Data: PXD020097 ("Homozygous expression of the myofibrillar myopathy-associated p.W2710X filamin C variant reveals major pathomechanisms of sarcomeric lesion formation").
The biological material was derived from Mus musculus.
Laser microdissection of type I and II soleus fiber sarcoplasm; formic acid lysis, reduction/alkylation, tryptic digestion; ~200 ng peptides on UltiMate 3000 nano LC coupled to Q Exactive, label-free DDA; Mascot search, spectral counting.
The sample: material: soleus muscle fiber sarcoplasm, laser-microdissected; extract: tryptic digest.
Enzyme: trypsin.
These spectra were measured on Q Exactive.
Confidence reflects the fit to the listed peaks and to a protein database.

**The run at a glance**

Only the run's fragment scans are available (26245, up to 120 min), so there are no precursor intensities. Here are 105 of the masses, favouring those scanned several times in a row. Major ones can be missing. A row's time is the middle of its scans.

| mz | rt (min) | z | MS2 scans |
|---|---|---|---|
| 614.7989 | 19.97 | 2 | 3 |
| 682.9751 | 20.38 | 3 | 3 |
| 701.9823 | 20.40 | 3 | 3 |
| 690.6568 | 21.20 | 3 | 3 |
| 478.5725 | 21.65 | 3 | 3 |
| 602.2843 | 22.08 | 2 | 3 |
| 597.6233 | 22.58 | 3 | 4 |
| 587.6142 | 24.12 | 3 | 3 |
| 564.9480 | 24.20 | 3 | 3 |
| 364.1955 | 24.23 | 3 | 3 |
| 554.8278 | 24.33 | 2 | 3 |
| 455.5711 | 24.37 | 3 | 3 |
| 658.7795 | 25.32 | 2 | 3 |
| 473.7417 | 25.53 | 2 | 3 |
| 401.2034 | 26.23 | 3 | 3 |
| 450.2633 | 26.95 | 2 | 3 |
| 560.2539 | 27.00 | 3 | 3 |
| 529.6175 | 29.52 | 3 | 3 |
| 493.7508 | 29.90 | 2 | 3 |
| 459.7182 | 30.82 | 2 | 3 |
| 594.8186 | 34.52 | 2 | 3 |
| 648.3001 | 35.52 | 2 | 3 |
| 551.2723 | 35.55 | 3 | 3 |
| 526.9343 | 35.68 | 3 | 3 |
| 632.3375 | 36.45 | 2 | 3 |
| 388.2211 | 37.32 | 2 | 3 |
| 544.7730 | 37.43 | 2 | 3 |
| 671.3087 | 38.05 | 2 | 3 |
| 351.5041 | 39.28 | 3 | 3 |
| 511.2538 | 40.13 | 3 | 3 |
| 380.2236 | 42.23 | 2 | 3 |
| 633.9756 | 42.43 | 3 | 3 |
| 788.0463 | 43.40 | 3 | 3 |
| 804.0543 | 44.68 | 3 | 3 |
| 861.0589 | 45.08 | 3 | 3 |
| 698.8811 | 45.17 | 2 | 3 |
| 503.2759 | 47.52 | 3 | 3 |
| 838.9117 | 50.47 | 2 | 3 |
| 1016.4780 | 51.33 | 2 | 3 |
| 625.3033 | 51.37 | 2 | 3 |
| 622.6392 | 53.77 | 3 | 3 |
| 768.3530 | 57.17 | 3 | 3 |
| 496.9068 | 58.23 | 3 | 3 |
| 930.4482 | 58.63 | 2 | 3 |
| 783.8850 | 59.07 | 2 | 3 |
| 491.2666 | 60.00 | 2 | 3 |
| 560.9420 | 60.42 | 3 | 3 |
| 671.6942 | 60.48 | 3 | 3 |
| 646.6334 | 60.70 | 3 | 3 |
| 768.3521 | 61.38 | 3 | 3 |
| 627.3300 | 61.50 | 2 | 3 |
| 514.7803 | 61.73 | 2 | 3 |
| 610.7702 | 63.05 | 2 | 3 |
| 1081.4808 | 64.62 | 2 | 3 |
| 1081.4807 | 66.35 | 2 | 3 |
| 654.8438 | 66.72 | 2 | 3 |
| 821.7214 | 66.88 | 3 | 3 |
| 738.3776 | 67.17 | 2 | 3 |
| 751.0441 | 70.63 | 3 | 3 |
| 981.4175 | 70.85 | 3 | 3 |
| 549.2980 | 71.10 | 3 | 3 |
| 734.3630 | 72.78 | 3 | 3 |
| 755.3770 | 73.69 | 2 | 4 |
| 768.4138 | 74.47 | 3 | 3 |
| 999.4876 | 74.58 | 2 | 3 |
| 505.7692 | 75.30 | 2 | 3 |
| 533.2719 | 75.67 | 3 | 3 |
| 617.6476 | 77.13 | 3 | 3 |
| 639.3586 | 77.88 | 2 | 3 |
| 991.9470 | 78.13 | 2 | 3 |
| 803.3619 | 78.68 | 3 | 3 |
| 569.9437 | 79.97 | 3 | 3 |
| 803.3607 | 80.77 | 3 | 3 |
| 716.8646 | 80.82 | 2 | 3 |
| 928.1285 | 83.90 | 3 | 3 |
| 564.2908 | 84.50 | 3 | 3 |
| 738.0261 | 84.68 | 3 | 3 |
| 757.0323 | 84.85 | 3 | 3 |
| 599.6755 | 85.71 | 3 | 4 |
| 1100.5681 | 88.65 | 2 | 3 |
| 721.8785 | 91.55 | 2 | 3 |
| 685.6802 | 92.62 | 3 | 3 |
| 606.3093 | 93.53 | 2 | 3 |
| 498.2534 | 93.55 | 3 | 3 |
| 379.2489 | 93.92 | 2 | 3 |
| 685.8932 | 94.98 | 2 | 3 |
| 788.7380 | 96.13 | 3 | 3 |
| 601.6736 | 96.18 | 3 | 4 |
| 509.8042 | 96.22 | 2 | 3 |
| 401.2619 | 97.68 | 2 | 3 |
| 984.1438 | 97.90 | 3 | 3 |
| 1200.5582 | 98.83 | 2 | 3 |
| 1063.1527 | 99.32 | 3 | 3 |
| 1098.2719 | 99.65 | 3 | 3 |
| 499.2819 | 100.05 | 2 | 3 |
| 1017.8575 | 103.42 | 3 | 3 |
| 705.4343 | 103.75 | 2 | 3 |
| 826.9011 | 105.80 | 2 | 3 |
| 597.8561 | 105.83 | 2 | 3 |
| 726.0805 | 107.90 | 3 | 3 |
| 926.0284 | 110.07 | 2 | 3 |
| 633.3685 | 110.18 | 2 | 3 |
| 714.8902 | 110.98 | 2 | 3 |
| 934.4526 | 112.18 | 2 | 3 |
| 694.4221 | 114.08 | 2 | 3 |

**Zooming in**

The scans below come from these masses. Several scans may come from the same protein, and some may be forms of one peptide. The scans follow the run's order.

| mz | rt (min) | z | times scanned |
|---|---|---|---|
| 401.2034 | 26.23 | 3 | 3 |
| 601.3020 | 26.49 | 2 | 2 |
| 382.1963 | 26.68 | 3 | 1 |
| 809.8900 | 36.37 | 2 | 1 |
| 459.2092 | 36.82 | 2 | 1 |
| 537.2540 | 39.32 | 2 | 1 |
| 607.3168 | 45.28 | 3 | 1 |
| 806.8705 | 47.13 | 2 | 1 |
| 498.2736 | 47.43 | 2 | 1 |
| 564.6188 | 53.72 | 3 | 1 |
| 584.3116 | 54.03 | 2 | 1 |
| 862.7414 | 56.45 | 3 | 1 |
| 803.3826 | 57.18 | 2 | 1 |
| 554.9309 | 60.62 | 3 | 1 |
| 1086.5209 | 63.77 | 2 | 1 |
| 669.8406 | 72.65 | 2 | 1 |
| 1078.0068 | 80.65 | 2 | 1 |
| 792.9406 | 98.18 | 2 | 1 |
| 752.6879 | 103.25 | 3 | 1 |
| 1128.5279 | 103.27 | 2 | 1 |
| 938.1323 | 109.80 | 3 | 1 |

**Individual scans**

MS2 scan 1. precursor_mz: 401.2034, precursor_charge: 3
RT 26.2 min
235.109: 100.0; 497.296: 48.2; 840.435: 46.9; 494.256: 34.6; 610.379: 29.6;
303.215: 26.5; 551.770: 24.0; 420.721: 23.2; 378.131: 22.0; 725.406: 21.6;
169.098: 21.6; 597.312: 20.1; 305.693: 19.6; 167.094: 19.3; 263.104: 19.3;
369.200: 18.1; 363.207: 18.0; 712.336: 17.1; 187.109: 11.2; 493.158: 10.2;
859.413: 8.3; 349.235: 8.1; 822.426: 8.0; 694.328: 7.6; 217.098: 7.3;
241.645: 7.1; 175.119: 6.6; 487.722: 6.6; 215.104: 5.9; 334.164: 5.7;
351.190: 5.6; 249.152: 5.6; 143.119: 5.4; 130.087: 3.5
Peak identities:
y2: 303.215
y3: 497.296
y3^2: 249.152
y4: 610.379
y4^2: 305.693
y5: 725.406
y5^2: 363.207
y6: 840.435
y6^2: 420.721
y7^2: 494.256
y8^2: 551.770
b2: 215.104
y1-NH3: 130.087
y6-H2O: 822.426
a2: 187.109
internal DF-CO: 235.109
internal DF: 263.104
internal H(+57.02)R: 351.190
internal DFD: 378.131
internal DFDD: 493.158
Best hit: VDFDDIH(+57.02)RK
ID confidence: good
From: Troponin T, slow skeletal muscle (Tnnt1, O88346) (or a close relative)

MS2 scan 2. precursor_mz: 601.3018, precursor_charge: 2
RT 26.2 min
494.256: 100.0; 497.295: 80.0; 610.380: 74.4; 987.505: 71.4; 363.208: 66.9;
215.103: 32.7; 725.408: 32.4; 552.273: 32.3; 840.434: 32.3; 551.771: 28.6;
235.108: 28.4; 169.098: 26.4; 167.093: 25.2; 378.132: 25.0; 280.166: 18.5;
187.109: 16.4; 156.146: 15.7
Same neutral mass as scan 1, in a different charge state and at about the same time. Shared peaks include that scan's b2, y3, y4, y5, y5^2, y6, y7^2 and y8^2.
Peak identities:
y3: 497.295
y4: 610.380
y5: 725.408
y5^2: 363.208
y6: 840.434
y7: 987.505
y7^2: 494.256
y8^2: 551.771
b2: 215.103
a2: 187.109
internal DFD: 378.132
y8^2 13C: 552.273
Best hit: VDFDDIH(+57.02)RK
ID confidence: fair
From: Troponin T, slow skeletal muscle (Tnnt1, O88346) (or a close relative), if the peptide is right

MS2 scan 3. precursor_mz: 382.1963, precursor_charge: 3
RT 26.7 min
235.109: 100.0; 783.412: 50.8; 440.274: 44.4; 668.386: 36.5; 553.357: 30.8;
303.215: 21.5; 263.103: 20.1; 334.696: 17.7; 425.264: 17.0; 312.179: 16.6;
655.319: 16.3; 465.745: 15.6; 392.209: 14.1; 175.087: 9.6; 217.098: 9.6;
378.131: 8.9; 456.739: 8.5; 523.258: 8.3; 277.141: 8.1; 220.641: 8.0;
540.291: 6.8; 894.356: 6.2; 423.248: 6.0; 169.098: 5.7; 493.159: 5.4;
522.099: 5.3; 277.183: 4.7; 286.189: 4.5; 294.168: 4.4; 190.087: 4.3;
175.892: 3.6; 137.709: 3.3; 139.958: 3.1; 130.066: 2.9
Compared with scan 1, this peptide measures about 57.02 Da lighter. Shared peaks include that scan's y2. Shifted by that mass, divided by the ion's charge: that scan's y3 to 440.274, y3^2 to 220.641, y4 to 553.357, y4^2 to 277.183, y5 to 668.386.
Peak identities:
y2: 303.215
y3: 440.274
y3^2: 220.641
y4: 553.357
y4^2: 277.183
y5: 668.386
y5^2: 334.696
y6: 783.412
y6^2: 392.209
y7^2: 465.745
y8^2: 523.258
y2-NH3: 286.189
y3-NH3: 423.248
y7-H2O^2: 456.739
internal DF-CO: 235.109
internal DF: 263.103
internal HR: 294.168
internal DFD: 378.131
internal DFDD: 493.159
Best hit: VDFDDIHRK
ID confidence: firm
From: Troponin T, slow skeletal muscle (Tnnt1, O88346) (or a close relative)

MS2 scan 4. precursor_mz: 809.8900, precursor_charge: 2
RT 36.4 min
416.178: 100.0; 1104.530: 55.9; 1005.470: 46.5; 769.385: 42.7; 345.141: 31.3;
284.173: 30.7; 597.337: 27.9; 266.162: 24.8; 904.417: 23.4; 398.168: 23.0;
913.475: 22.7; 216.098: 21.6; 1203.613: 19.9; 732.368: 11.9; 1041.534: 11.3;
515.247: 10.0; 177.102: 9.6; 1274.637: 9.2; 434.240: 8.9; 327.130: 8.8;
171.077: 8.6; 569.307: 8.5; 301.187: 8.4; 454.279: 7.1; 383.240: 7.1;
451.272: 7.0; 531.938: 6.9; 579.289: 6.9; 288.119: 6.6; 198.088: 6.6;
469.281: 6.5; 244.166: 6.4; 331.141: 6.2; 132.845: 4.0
Peak identities:
y2: 284.173
y3: 383.240
y4: 454.279
y5: 569.307
y6: 732.368
y8: 904.417
y9: 1005.470
y10: 1104.530
y11: 1203.613
y12: 1274.637
b2: 216.098
b3: 345.141
b4: 416.178
b5: 515.247
y2-H2O: 266.162
b2-H2O: 198.088
b3-H2O: 327.130
b4-H2O: 398.168
internal SEA: 288.119
Best hit: (+57.02)-ASEAVVTGDYDAVHK
ID confidence: fair
From: Myomesin-3 (Myom3, A2ABU4), if the peptide is right

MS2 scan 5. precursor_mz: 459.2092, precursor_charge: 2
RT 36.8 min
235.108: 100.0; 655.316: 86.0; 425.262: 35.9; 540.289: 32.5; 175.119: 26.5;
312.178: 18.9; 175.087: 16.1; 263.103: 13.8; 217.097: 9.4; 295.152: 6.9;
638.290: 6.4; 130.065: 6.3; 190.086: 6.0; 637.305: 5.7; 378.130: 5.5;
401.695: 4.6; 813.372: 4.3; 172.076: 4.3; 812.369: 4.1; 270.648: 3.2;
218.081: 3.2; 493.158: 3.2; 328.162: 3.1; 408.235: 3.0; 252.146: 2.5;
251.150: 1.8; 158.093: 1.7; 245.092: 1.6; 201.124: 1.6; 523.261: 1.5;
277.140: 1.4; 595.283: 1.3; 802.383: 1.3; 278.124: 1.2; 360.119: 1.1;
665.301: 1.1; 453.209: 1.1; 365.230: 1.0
Peak identities:
y1: 175.119
y2: 312.178
y3: 425.262
y4: 540.289
y4^2: 270.648
y5: 655.316
y5^2: 328.162
y6: 802.383
y6^2: 401.695
b2: 263.103
b3: 378.130
b4: 493.158
y1-NH3: 158.093
y2-NH3: 295.152
y3-NH3: 408.235
y4-NH3: 523.261
y5-H2O: 637.305
y5-NH3: 638.290
b2-H2O: 245.092
b3-H2O: 360.119
a2: 235.108
internal IH: 251.150
Best hit: DFDDIHR
ID confidence: firm
From: Troponin T, slow skeletal muscle (Tnnt1, O88346) (or a close relative)

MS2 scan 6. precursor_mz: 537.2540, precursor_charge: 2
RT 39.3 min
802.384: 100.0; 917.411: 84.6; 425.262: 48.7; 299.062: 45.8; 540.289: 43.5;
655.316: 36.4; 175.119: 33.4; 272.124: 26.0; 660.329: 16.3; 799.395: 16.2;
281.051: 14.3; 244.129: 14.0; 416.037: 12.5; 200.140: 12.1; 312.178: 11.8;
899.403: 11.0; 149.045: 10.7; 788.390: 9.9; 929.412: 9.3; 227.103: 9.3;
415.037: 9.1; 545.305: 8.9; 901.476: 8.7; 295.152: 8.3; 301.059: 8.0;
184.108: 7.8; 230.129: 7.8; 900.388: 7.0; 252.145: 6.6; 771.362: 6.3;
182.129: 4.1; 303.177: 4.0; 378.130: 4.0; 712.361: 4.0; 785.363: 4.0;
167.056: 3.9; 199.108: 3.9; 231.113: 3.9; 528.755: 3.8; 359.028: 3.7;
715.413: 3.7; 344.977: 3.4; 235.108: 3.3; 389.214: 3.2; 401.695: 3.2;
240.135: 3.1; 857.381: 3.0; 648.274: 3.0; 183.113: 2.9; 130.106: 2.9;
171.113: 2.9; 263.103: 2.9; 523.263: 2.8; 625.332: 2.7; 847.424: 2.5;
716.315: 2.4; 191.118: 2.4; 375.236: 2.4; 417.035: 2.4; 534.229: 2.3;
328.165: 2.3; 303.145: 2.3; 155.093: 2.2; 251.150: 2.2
Against scan 5, this peptide measures about 156.09 Da heavier. The peaks in common include that scan's y1, y2, y3, y4, y5, y5^2, y6 and y6^2.
Peak identities:
y1: 175.119
y2: 312.178
y3: 425.262
y4: 540.289
y5: 655.316
y5^2: 328.165
y6: 802.384
y6^2: 401.695
y7: 917.411
b2: 272.124
y2-NH3: 295.152
y4-NH3: 523.263
y6-NH3: 785.363
y7-NH3: 900.388
a2: 244.129
internal DF-CO: 235.108
internal IH: 251.150
internal DF: 263.103
internal DFD: 378.130
Best hit: (+57.02)-VDFDDIHR
ID confidence: good
From: Troponin T, slow skeletal muscle (Tnnt1, O88346) (or a close relative)

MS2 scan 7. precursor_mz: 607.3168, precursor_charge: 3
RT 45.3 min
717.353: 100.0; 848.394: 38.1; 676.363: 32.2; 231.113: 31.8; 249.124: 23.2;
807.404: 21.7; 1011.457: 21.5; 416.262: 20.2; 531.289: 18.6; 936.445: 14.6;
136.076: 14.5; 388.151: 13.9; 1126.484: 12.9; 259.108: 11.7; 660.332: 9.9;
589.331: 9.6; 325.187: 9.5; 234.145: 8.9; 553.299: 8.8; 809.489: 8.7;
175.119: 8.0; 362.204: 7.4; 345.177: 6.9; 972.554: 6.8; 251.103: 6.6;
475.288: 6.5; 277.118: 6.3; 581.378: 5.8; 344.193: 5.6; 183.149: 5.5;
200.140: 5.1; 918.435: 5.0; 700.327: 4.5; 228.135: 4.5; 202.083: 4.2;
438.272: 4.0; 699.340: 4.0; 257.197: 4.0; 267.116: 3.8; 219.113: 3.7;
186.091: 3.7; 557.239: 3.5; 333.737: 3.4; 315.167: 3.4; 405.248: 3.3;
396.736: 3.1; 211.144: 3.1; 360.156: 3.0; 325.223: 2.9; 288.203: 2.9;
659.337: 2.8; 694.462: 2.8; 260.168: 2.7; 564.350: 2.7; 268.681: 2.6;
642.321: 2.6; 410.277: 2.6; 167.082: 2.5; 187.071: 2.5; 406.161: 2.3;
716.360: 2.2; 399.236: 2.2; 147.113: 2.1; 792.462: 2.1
Peak identities:
y1: 175.119
y2: 288.203
y3: 416.262
y4: 531.289
y5: 660.332
y6: 717.353
y7: 848.394
y8: 1011.457
y9: 1126.484
b2: 257.197
b5: 581.378
b6: 694.462
b7: 809.489
b7^2: 405.248
b8: 972.554
y3-NH3: 399.236
y5-H2O: 642.321
y6-H2O: 699.340
y6-NH3: 700.327
b5-NH3: 564.350
b7-NH3: 792.462
b7-NH3^2: 396.736
internal PL-CO: 183.149
internal GE: 187.071
internal LN-CO: 200.140
internal PL: 211.144
internal LN: 228.135
internal PLN: 325.187
internal PLNI: 438.272
internal PLNID: 553.299
internal PLNIDY: 716.360
immonium Y: 136.076
Best hit: KKPLNIDYMGEDQLR
ID confidence: firm
From: Troponin T, slow skeletal muscle (Tnnt1, O88346)
Likely also present: EFEMSNLQSK/2 at m/z 606.78, with y1 147.113, y2 234.145, b2 277.118, y3 362.204, b3 406.161, y4 475.288, y5 589.331, y6 676.363, y7 807.404, y8 936.445

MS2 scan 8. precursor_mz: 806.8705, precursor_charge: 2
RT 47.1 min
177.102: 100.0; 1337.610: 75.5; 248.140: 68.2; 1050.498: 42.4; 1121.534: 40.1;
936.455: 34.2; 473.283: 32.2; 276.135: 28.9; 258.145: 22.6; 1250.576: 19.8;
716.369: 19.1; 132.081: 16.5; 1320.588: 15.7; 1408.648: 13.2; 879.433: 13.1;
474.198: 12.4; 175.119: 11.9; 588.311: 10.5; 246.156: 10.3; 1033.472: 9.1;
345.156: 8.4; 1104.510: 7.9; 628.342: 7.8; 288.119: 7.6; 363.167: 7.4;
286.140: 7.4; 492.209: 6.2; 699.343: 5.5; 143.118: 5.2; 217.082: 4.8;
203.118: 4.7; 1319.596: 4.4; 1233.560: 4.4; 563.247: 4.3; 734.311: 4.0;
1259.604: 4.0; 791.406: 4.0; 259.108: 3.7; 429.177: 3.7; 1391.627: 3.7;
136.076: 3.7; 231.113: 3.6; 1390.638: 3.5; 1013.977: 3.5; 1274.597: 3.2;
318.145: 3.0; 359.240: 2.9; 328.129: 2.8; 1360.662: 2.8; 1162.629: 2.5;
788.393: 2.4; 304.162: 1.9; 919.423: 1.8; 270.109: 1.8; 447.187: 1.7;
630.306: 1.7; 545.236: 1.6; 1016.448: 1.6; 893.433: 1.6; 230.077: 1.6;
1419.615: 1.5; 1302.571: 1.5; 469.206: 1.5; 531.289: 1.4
Peak identities:
y1: 175.119
y2: 246.156
y3: 359.240
y4: 473.283
y5: 588.311
y6: 716.369
y7: 879.433
y8: 936.455
y9: 1050.498
y10: 1121.534
y11: 1250.576
y12: 1337.610
y13: 1408.648
b2: 276.135
b3: 363.167
b4: 492.209
b5: 563.247
b7: 734.311
y6-NH3: 699.343
y8-NH3: 919.423
y9-NH3: 1033.472
y10-NH3: 1104.510
y11-NH3: 1233.560
y12-H2O: 1319.596
y12-NH3: 1320.588
y13-H2O: 1390.638
y13-NH3: 1391.627
b3-H2O: 345.156
b4-H2O: 474.198
b5-H2O: 545.236
a1: 177.102
a2: 248.140
internal SE: 217.082
internal DN: 230.077
internal ASE-H2O: 270.109
internal ASE: 288.119
immonium Y: 136.076
Best hit: (+57.02)-FASEANGYQDNIAR
ID confidence: fair
From: Desmin (Des, P31001), if the peptide is right

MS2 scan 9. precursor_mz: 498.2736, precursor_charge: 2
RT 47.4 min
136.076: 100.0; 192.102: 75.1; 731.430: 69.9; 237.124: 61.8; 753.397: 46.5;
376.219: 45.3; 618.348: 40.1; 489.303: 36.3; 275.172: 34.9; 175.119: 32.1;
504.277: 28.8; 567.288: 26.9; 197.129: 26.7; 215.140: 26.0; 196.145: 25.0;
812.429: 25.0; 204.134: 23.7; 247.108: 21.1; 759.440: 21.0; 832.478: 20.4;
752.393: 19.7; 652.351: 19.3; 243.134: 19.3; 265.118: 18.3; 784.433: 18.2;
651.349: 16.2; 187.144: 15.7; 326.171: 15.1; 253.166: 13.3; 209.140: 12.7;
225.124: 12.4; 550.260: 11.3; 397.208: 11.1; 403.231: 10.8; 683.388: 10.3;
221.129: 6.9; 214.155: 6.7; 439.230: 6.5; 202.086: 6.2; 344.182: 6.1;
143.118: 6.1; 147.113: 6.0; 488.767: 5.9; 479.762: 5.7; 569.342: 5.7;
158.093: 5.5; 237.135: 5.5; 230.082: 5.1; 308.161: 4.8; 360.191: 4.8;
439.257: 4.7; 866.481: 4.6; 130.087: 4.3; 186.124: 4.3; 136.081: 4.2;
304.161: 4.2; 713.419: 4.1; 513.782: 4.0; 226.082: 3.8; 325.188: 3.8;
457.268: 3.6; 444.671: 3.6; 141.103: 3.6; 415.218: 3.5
Peak identities:
y1: 147.113
y2: 204.134
y3: 275.172
y4: 376.219
y5: 489.303
y6: 618.348
y7: 731.430
y8: 832.478
b2: 265.118
y1-NH3: 130.087
y2-H2O: 186.124
y7-H2O: 713.419
b2-H2O: 247.108
b3-H2O: 360.191
a2: 237.124
internal TL-CO: 187.144
internal TL-H2O: 197.129
internal TL: 215.140
internal LE-H2O: 225.124
internal LE: 243.134
internal TLE-H2O: 326.171
internal TLE: 344.182
internal EITA: 415.218
internal TLEI: 457.268
immonium Y: 136.076
Best hit: YTLEITAGK
ID confidence: firm
From: Myomesin-3 (Myom3, A2ABU4)

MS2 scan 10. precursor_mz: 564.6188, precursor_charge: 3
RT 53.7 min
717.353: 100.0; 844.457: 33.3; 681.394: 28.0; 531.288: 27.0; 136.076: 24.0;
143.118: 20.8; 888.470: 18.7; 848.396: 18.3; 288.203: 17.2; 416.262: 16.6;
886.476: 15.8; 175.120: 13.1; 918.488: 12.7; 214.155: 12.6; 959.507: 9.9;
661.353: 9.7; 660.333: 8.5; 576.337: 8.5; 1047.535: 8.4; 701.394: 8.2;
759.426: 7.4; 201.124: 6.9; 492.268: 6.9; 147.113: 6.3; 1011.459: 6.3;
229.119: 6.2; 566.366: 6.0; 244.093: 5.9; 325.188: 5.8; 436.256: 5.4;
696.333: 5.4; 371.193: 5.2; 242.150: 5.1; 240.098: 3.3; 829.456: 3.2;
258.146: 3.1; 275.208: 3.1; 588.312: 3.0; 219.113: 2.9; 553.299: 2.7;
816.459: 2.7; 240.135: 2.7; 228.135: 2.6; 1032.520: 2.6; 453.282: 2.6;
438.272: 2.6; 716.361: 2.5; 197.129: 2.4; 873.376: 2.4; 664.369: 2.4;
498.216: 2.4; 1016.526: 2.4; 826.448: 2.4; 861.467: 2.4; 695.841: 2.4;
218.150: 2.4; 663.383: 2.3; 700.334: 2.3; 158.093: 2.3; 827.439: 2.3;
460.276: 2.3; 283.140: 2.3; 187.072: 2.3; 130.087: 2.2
Relative to scan 7, this peptide measures about 128.09 Da lighter. Shared peaks include scan 7's y1, y2, y3, y4, y5, y6, y7 and y8. Shifted by that mass: scan 7's b5 to 453.282 (b4 here), b6 to 566.366 (b5 here), b7 to 681.394 (b6 here), b8 to 844.457 (b7 here).
Peak identities:
y1: 175.120
y2: 288.203
y3: 416.262
y4: 531.288
y5: 660.333
y6: 717.353
y7: 848.396
y8: 1011.459
b4: 453.282
b5: 566.366
b6: 681.394
b7: 844.457
b9: 1032.520
y1-NH3: 158.093
y6-NH3: 700.334
b4-NH3: 436.256
b6-H2O: 663.383
b6-NH3: 664.369
b7-H2O: 826.448
a7: 816.459
internal GE: 187.072
internal ID-CO: 201.124
internal QL-CO: 214.155
internal LN: 228.135
internal ID: 229.119
internal QL: 242.150
internal DQ: 244.093
internal PLN: 325.188
internal PLNI: 438.272
internal PLNID: 553.299
internal PLNIDY: 716.361
immonium Y: 136.076
Best hit: KPLNIDYMGEDQLR
ID confidence: firm
From: Troponin T, slow skeletal muscle (Tnnt1, O88346)

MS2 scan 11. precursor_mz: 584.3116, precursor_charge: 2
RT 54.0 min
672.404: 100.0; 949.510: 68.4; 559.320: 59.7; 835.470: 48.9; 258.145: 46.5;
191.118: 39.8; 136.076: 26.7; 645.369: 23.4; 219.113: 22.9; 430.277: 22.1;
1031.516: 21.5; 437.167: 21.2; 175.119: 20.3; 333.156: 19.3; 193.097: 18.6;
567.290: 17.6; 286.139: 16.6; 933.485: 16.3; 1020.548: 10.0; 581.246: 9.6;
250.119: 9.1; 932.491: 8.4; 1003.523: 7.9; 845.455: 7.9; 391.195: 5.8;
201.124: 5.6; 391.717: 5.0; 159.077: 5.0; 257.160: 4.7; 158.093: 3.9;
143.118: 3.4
Peak identities:
y1: 175.119
y3: 430.277
y4: 559.320
y5: 672.404
y6: 835.470
y7: 949.510
y8: 1020.548
b2: 219.113
b3: 333.156
y1-NH3: 158.093
y2-NH3: 257.160
y7-NH3: 932.491
y8-NH3: 1003.523
a2: 191.118
internal EK(+27.99)-CO: 258.145
internal EK(+27.99): 286.139
internal NYI: 391.195
immonium Y: 136.076
Best hit: FANYIEK(+27.99)VR
ID confidence: good
From: Desmin (Des, P31001)

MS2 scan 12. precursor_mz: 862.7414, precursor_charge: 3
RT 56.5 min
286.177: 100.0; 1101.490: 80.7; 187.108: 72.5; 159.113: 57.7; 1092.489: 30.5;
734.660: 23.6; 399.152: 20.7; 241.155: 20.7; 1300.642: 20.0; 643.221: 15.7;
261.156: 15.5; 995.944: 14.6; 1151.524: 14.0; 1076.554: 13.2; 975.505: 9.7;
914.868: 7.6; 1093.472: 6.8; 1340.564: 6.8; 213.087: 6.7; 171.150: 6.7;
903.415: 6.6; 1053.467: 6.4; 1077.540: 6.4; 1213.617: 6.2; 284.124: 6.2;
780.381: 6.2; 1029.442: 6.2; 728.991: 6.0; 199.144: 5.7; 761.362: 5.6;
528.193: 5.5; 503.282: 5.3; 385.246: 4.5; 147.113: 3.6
Peak identities:
y1: 147.113
y2: 261.156
y4: 503.282
y6: 761.362
y8: 975.505
y9: 1076.554
y10: 1213.617
y11: 1300.642
y14^2: 780.381
y20^2: 1101.490
b2: 187.108
b3: 286.177
b4: 385.246
y20-H2O^2: 1092.489
a2: 159.113
internal VV-CO: 171.150
internal VV: 199.144
internal PD: 213.087
internal PDA: 284.124
internal PDAD: 399.152
internal PDADE: 528.193
internal PDADED: 643.221
Best hit: SVVVPDADEDTSASHTLTEEELNK
ID confidence: firm
From: Myomesin-3 (Myom3, A2ABU4)

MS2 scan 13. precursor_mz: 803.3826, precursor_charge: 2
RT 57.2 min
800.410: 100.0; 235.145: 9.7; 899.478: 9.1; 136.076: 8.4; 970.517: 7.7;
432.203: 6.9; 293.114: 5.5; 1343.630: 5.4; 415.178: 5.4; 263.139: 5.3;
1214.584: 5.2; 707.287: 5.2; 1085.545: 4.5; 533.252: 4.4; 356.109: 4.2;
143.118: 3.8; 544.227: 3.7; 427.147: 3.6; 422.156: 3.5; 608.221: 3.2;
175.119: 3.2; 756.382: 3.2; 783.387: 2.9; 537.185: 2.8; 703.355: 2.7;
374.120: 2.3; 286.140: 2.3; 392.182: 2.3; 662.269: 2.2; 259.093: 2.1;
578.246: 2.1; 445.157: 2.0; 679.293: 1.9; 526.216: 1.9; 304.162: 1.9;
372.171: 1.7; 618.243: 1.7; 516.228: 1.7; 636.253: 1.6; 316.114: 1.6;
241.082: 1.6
Peak identities:
y1: 175.119
y3: 432.203
y4: 533.252
y6: 703.355
y7: 800.410
y8: 899.478
y9: 970.517
y10: 1085.545
y11: 1214.584
y12: 1343.630
b2: 263.139
b3: 392.182
b5: 636.253
b6: 707.287
y3-NH3: 415.178
y4-NH3: 516.228
y7-NH3: 783.387
b5-H2O: 618.243
a2: 235.145
a6: 679.293
internal EE-H2O: 241.082
internal EE: 259.093
internal DAV: 286.140
internal YE: 293.114
internal EDA: 316.114
internal EED-H2O: 356.109
internal EED: 374.120
internal YEE: 422.156
internal EEDA: 445.157
internal YEED: 537.185
immonium Y: 136.076
Best hit: VYEEDAVPGLTPC(+57.02)R
ID confidence: firm
From: Cytochrome b-c1 complex subunit 1, mitochondrial (Uqcrc1, Q9CZ13)

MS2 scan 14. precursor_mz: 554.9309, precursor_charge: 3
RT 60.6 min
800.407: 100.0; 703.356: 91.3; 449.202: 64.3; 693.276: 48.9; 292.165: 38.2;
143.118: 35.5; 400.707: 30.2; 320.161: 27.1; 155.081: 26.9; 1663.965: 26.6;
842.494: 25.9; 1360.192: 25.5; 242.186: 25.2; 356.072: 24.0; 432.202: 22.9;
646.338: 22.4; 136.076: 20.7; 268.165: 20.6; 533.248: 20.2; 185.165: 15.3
Against scan 13, the neutral mass is about 57.02 Da heavier. The peaks in common include that scan's y3, y4, y6 and y7. Moved by the same mass: scan 13's b2 to 320.161, b3 to 449.202, b5 to 693.276.
Peak identities:
y3: 432.202
y4: 533.248
y5: 646.338
y6: 703.356
y7: 800.407
y7^2: 400.707
b2: 320.161
b3: 449.202
b5: 693.276
a2: 292.165
internal PG: 155.081
internal AVP: 268.165
immonium Y: 136.076
Best hit: (+57.02)-VYEEDAVPGLTPC(+57.02)R
ID confidence: fair
From: Cytochrome b-c1 complex subunit 1, mitochondrial (Uqcrc1, Q9CZ13), if the peptide is right

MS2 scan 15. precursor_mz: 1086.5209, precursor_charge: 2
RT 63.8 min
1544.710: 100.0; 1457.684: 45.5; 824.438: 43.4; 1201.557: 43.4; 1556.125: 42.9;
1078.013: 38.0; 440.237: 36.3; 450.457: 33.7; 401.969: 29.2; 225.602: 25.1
Peak identities:
y3: 440.237
y7: 824.438
y10: 1201.557
y13: 1457.684
y14: 1544.710
precursor-NH3^2: 1078.013
Best hit: QLSADLSGQAFDDALAEHQR
ID confidence: good
From: Myomesin-3 (Myom3, A2ABU4)

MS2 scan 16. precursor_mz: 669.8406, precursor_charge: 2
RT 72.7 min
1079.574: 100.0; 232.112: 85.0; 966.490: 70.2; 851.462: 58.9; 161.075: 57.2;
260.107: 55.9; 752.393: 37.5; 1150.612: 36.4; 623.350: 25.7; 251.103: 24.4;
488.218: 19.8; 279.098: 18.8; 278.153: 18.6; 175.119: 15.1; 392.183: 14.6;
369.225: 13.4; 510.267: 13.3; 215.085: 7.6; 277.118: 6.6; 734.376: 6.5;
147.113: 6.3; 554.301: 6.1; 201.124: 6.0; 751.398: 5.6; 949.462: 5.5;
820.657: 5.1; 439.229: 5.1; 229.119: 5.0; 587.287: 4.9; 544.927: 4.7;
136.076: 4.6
Peak identities:
y1: 175.119
y3: 439.229
y4: 510.267
y5: 623.350
y6: 752.393
y7: 851.462
y8: 966.490
y9: 1079.574
y10: 1150.612
b2: 260.107
b4: 488.218
b5: 587.287
y8-NH3: 949.462
a1: 161.075
a2: 232.112
internal LD-CO: 201.124
internal LD: 229.119
immonium Y: 136.076
Best hit: (+57.02)-MALDVEIATYR
ID confidence: fair
Alternatives: M(+57.02)ALDVEIATYR, speculative
From: Desmin (Des, P31001)

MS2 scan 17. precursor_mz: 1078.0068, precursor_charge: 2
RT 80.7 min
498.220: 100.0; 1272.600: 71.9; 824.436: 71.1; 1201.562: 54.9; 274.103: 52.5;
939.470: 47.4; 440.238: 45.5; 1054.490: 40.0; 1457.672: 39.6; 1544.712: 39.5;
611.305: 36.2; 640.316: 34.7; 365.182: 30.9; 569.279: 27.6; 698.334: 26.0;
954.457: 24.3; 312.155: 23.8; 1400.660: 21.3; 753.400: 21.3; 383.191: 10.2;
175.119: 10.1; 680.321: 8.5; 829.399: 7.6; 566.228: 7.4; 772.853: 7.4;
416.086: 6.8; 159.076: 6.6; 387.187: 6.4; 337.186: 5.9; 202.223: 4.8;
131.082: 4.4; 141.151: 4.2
Compared with scan 15, the neutral mass is about 17.03 Da lighter. Shared peaks include scan 15's y3, y7, y10, y13 and y14.
Peak identities:
y1: 175.119
y3: 440.238
y4: 569.279
y5: 640.316
y6: 753.400
y7: 824.436
y8: 939.470
y9: 1054.490
y10: 1201.562
y11: 1272.600
y12: 1400.660
y13: 1457.672
y14: 1544.712
y14^2: 772.853
y15^2: 829.399
b3: 312.155
b4: 383.191
b5: 498.220
b6: 611.305
b7: 698.334
b10: 954.457
b4-H2O: 365.182
b7-H2O: 680.321
internal SA-CO: 131.082
internal SA: 159.076
internal SAD: 274.103
internal LSAD: 387.187
Best hit: (-17.03)-QLSADLSGQAFDDALAEHQR
ID confidence: firm
From: Myomesin-3 (Myom3, A2ABU4)

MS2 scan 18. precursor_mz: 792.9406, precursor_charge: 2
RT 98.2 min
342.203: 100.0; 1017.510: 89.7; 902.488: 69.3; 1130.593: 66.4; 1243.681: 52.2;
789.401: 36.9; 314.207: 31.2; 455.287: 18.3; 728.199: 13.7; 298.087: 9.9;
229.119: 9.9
Peak identities:
y6: 789.401
y7: 902.488
y8: 1017.510
y9: 1130.593
y10: 1243.681
b2: 229.119
b3: 342.203
b4: 455.287
a3: 314.207
Best hit: (+27.99)-SLILLDLSYNHLR
ID confidence: fair
Alternatives: S(+27.99)LILLDLSYNHLR, speculative
From: Fibromodulin (Fmod, P50608)

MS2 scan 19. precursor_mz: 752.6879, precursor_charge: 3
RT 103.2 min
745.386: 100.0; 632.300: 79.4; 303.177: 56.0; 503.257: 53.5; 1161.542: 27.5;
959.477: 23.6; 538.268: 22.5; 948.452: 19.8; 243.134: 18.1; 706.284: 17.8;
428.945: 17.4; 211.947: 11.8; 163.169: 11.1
Peak identities:
y2: 303.177
y4: 503.257
y5: 632.300
y6: 745.386
y8: 959.477
y10: 1161.542
b8: 948.452
internal LE: 243.134
Best hit: EPFSLTC(+57.02)LFSDDVLEAEQR
ID confidence: good
From: Myomesin-3 (Myom3, A2ABU4)

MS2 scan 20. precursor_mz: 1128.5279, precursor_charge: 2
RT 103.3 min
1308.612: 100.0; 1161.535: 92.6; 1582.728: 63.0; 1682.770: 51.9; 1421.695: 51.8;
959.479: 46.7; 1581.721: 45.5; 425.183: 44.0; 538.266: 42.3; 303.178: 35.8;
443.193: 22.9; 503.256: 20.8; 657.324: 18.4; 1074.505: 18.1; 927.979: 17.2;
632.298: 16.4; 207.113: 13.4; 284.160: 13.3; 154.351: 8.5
Same neutral mass as scan 19, in a different charge state and at about the same time. Recurring here: that scan's y2, y4, y5, y8 and y10.
Peak identities:
y2: 303.178
y4: 503.256
y5: 632.298
y8: 959.479
y9: 1074.505
y10: 1161.535
y11: 1308.612
y12: 1421.695
y13: 1581.721
y14: 1682.770
b4-H2O: 443.193
b6-H2O: 657.324
y13 13C: 1582.728
Best hit: EPFSLTC(+57.02)LFSDDVLEAEQR
ID confidence: firm
From: Myomesin-3 (Myom3, A2ABU4)

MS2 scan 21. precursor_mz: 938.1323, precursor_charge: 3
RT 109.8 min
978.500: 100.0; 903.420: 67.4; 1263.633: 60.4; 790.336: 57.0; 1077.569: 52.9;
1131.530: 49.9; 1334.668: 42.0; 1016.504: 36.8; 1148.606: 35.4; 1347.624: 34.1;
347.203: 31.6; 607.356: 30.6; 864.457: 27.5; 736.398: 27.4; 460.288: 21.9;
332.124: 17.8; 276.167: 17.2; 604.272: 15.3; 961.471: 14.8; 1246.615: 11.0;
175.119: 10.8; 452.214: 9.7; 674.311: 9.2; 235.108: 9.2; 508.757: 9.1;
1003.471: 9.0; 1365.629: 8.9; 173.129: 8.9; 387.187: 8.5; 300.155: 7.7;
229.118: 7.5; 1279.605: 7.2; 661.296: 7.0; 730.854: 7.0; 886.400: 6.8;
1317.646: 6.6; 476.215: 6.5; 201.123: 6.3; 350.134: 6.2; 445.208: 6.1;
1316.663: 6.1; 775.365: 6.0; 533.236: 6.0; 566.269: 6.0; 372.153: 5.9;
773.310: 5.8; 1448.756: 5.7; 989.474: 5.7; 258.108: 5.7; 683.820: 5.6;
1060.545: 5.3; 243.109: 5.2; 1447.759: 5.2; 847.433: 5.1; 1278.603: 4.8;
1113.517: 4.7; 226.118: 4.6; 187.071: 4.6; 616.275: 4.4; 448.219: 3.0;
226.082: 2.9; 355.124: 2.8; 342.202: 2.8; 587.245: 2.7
Peak identities:
y1: 175.119
y2: 276.167
y3: 347.203
y4: 460.288
y5: 607.356
y6: 736.398
y7: 864.457
y8: 978.500
y9: 1077.569
y10: 1148.606
y11: 1263.633
y12: 1334.668
y13: 1447.759
b2: 226.118
b4: 476.215
b5: 533.236
b6: 604.272
b7: 661.296
b8: 790.336
b9: 903.420
b10: 1016.504
b11: 1131.530
b12: 1278.603
b13: 1365.629
y7-NH3: 847.433
y8-NH3: 961.471
y9-NH3: 1060.545
y11-NH3: 1246.615
y12-H2O: 1316.663
y12-NH3: 1317.646
b11-H2O: 1113.517
b13-H2O: 1347.624
a4: 448.219
internal SL-CO: 173.129
internal GE: 187.071
internal SL: 201.123
internal LD: 229.118
internal FS: 235.108
internal NQ: 243.109
internal QE: 258.108
internal GEL: 300.155
internal DFS-H2O: 332.124
internal LLD: 342.202
internal DFS: 350.134
internal NQE: 372.153
internal SLAD: 387.187
b12 13C: 1279.605
y13 13C: 1448.756
Best hit: (+57.02)-APSYGAGELLDFSLADAVNQEFLATR
ID confidence: speculative
From: Desmin (Des, P31001), if the peptide is right

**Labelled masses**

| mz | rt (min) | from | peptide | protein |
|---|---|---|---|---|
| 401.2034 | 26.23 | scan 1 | VDFDDIH(+57.02)RK | Tnnt1 (or a close relative) |
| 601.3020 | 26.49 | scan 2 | VDFDDIH(+57.02)RK (uncertain) | Tnnt1 (or a close relative), if the peptide is right |
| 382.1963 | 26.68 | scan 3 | VDFDDIHRK | Tnnt1 (or a close relative) |
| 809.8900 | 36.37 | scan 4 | (+57.02)-ASEAVVTGDYDAVHK (uncertain) | Myom3, if the peptide is right |
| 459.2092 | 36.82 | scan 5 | DFDDIHR | Tnnt1 (or a close relative) |
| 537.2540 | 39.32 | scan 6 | (+57.02)-VDFDDIHR | Tnnt1 (or a close relative) |
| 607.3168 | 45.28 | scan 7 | KKPLNIDYMGEDQLR | Tnnt1 |
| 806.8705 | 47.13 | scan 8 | (+57.02)-FASEANGYQDNIAR (uncertain) | Des, if the peptide is right |
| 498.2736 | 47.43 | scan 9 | YTLEITAGK | Myom3 |
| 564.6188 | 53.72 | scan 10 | KPLNIDYMGEDQLR | Tnnt1 |
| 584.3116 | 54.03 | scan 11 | FANYIEK(+27.99)VR | Des |
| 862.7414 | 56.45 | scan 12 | SVVVPDADEDTSASHTLTEEELNK | Myom3 |
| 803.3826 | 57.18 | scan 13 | VYEEDAVPGLTPC(+57.02)R | Uqcrc1 |
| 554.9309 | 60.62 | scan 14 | (+57.02)-VYEEDAVPGLTPC(+57.02)R (uncertain) | Uqcrc1, if the peptide is right |
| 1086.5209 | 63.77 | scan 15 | QLSADLSGQAFDDALAEHQR | Myom3 |
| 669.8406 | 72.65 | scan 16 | (+57.02)-MALDVEIATYR (site uncertain) | Des |
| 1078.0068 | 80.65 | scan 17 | (-17.03)-QLSADLSGQAFDDALAEHQR | Myom3 |
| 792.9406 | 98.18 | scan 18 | (+27.99)-SLILLDLSYNHLR (site uncertain) | Fmod |
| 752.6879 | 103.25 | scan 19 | EPFSLTC(+57.02)LFSDDVLEAEQR | Myom3 |
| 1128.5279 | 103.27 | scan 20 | EPFSLTC(+57.02)LFSDDVLEAEQR | Myom3 |
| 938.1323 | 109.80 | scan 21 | (+57.02)-APSYGAGELLDFSLADAVNQEFLATR (only a guess) | Des, if the peptide is right |

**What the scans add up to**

- Scans 1, 3, 5, 6, 7 and 10: 5 peptides of Troponin T, slow skeletal muscle (Tnnt1, O88346). These scans cover residues 61-69 and 190-204 of its 262 residues. 3 of the peptides could also come from a close relative. Scan 2 may belong here too.
- Scans 9, 12, 15, 17, 19 and 20: 4 peptides of Myomesin-3 (Myom3, A2ABU4). These scans cover residues 286-304, 972-995, 1293-1301 and 1305-1324 of its 1439 residues. Scan 4 may belong here too.
- Scans 11 and 16: 2 peptides of Desmin (Des, P31001). These scans cover residues 118-126 and 395-405 of its 469 residues. Scans 8 and 21 may belong here too.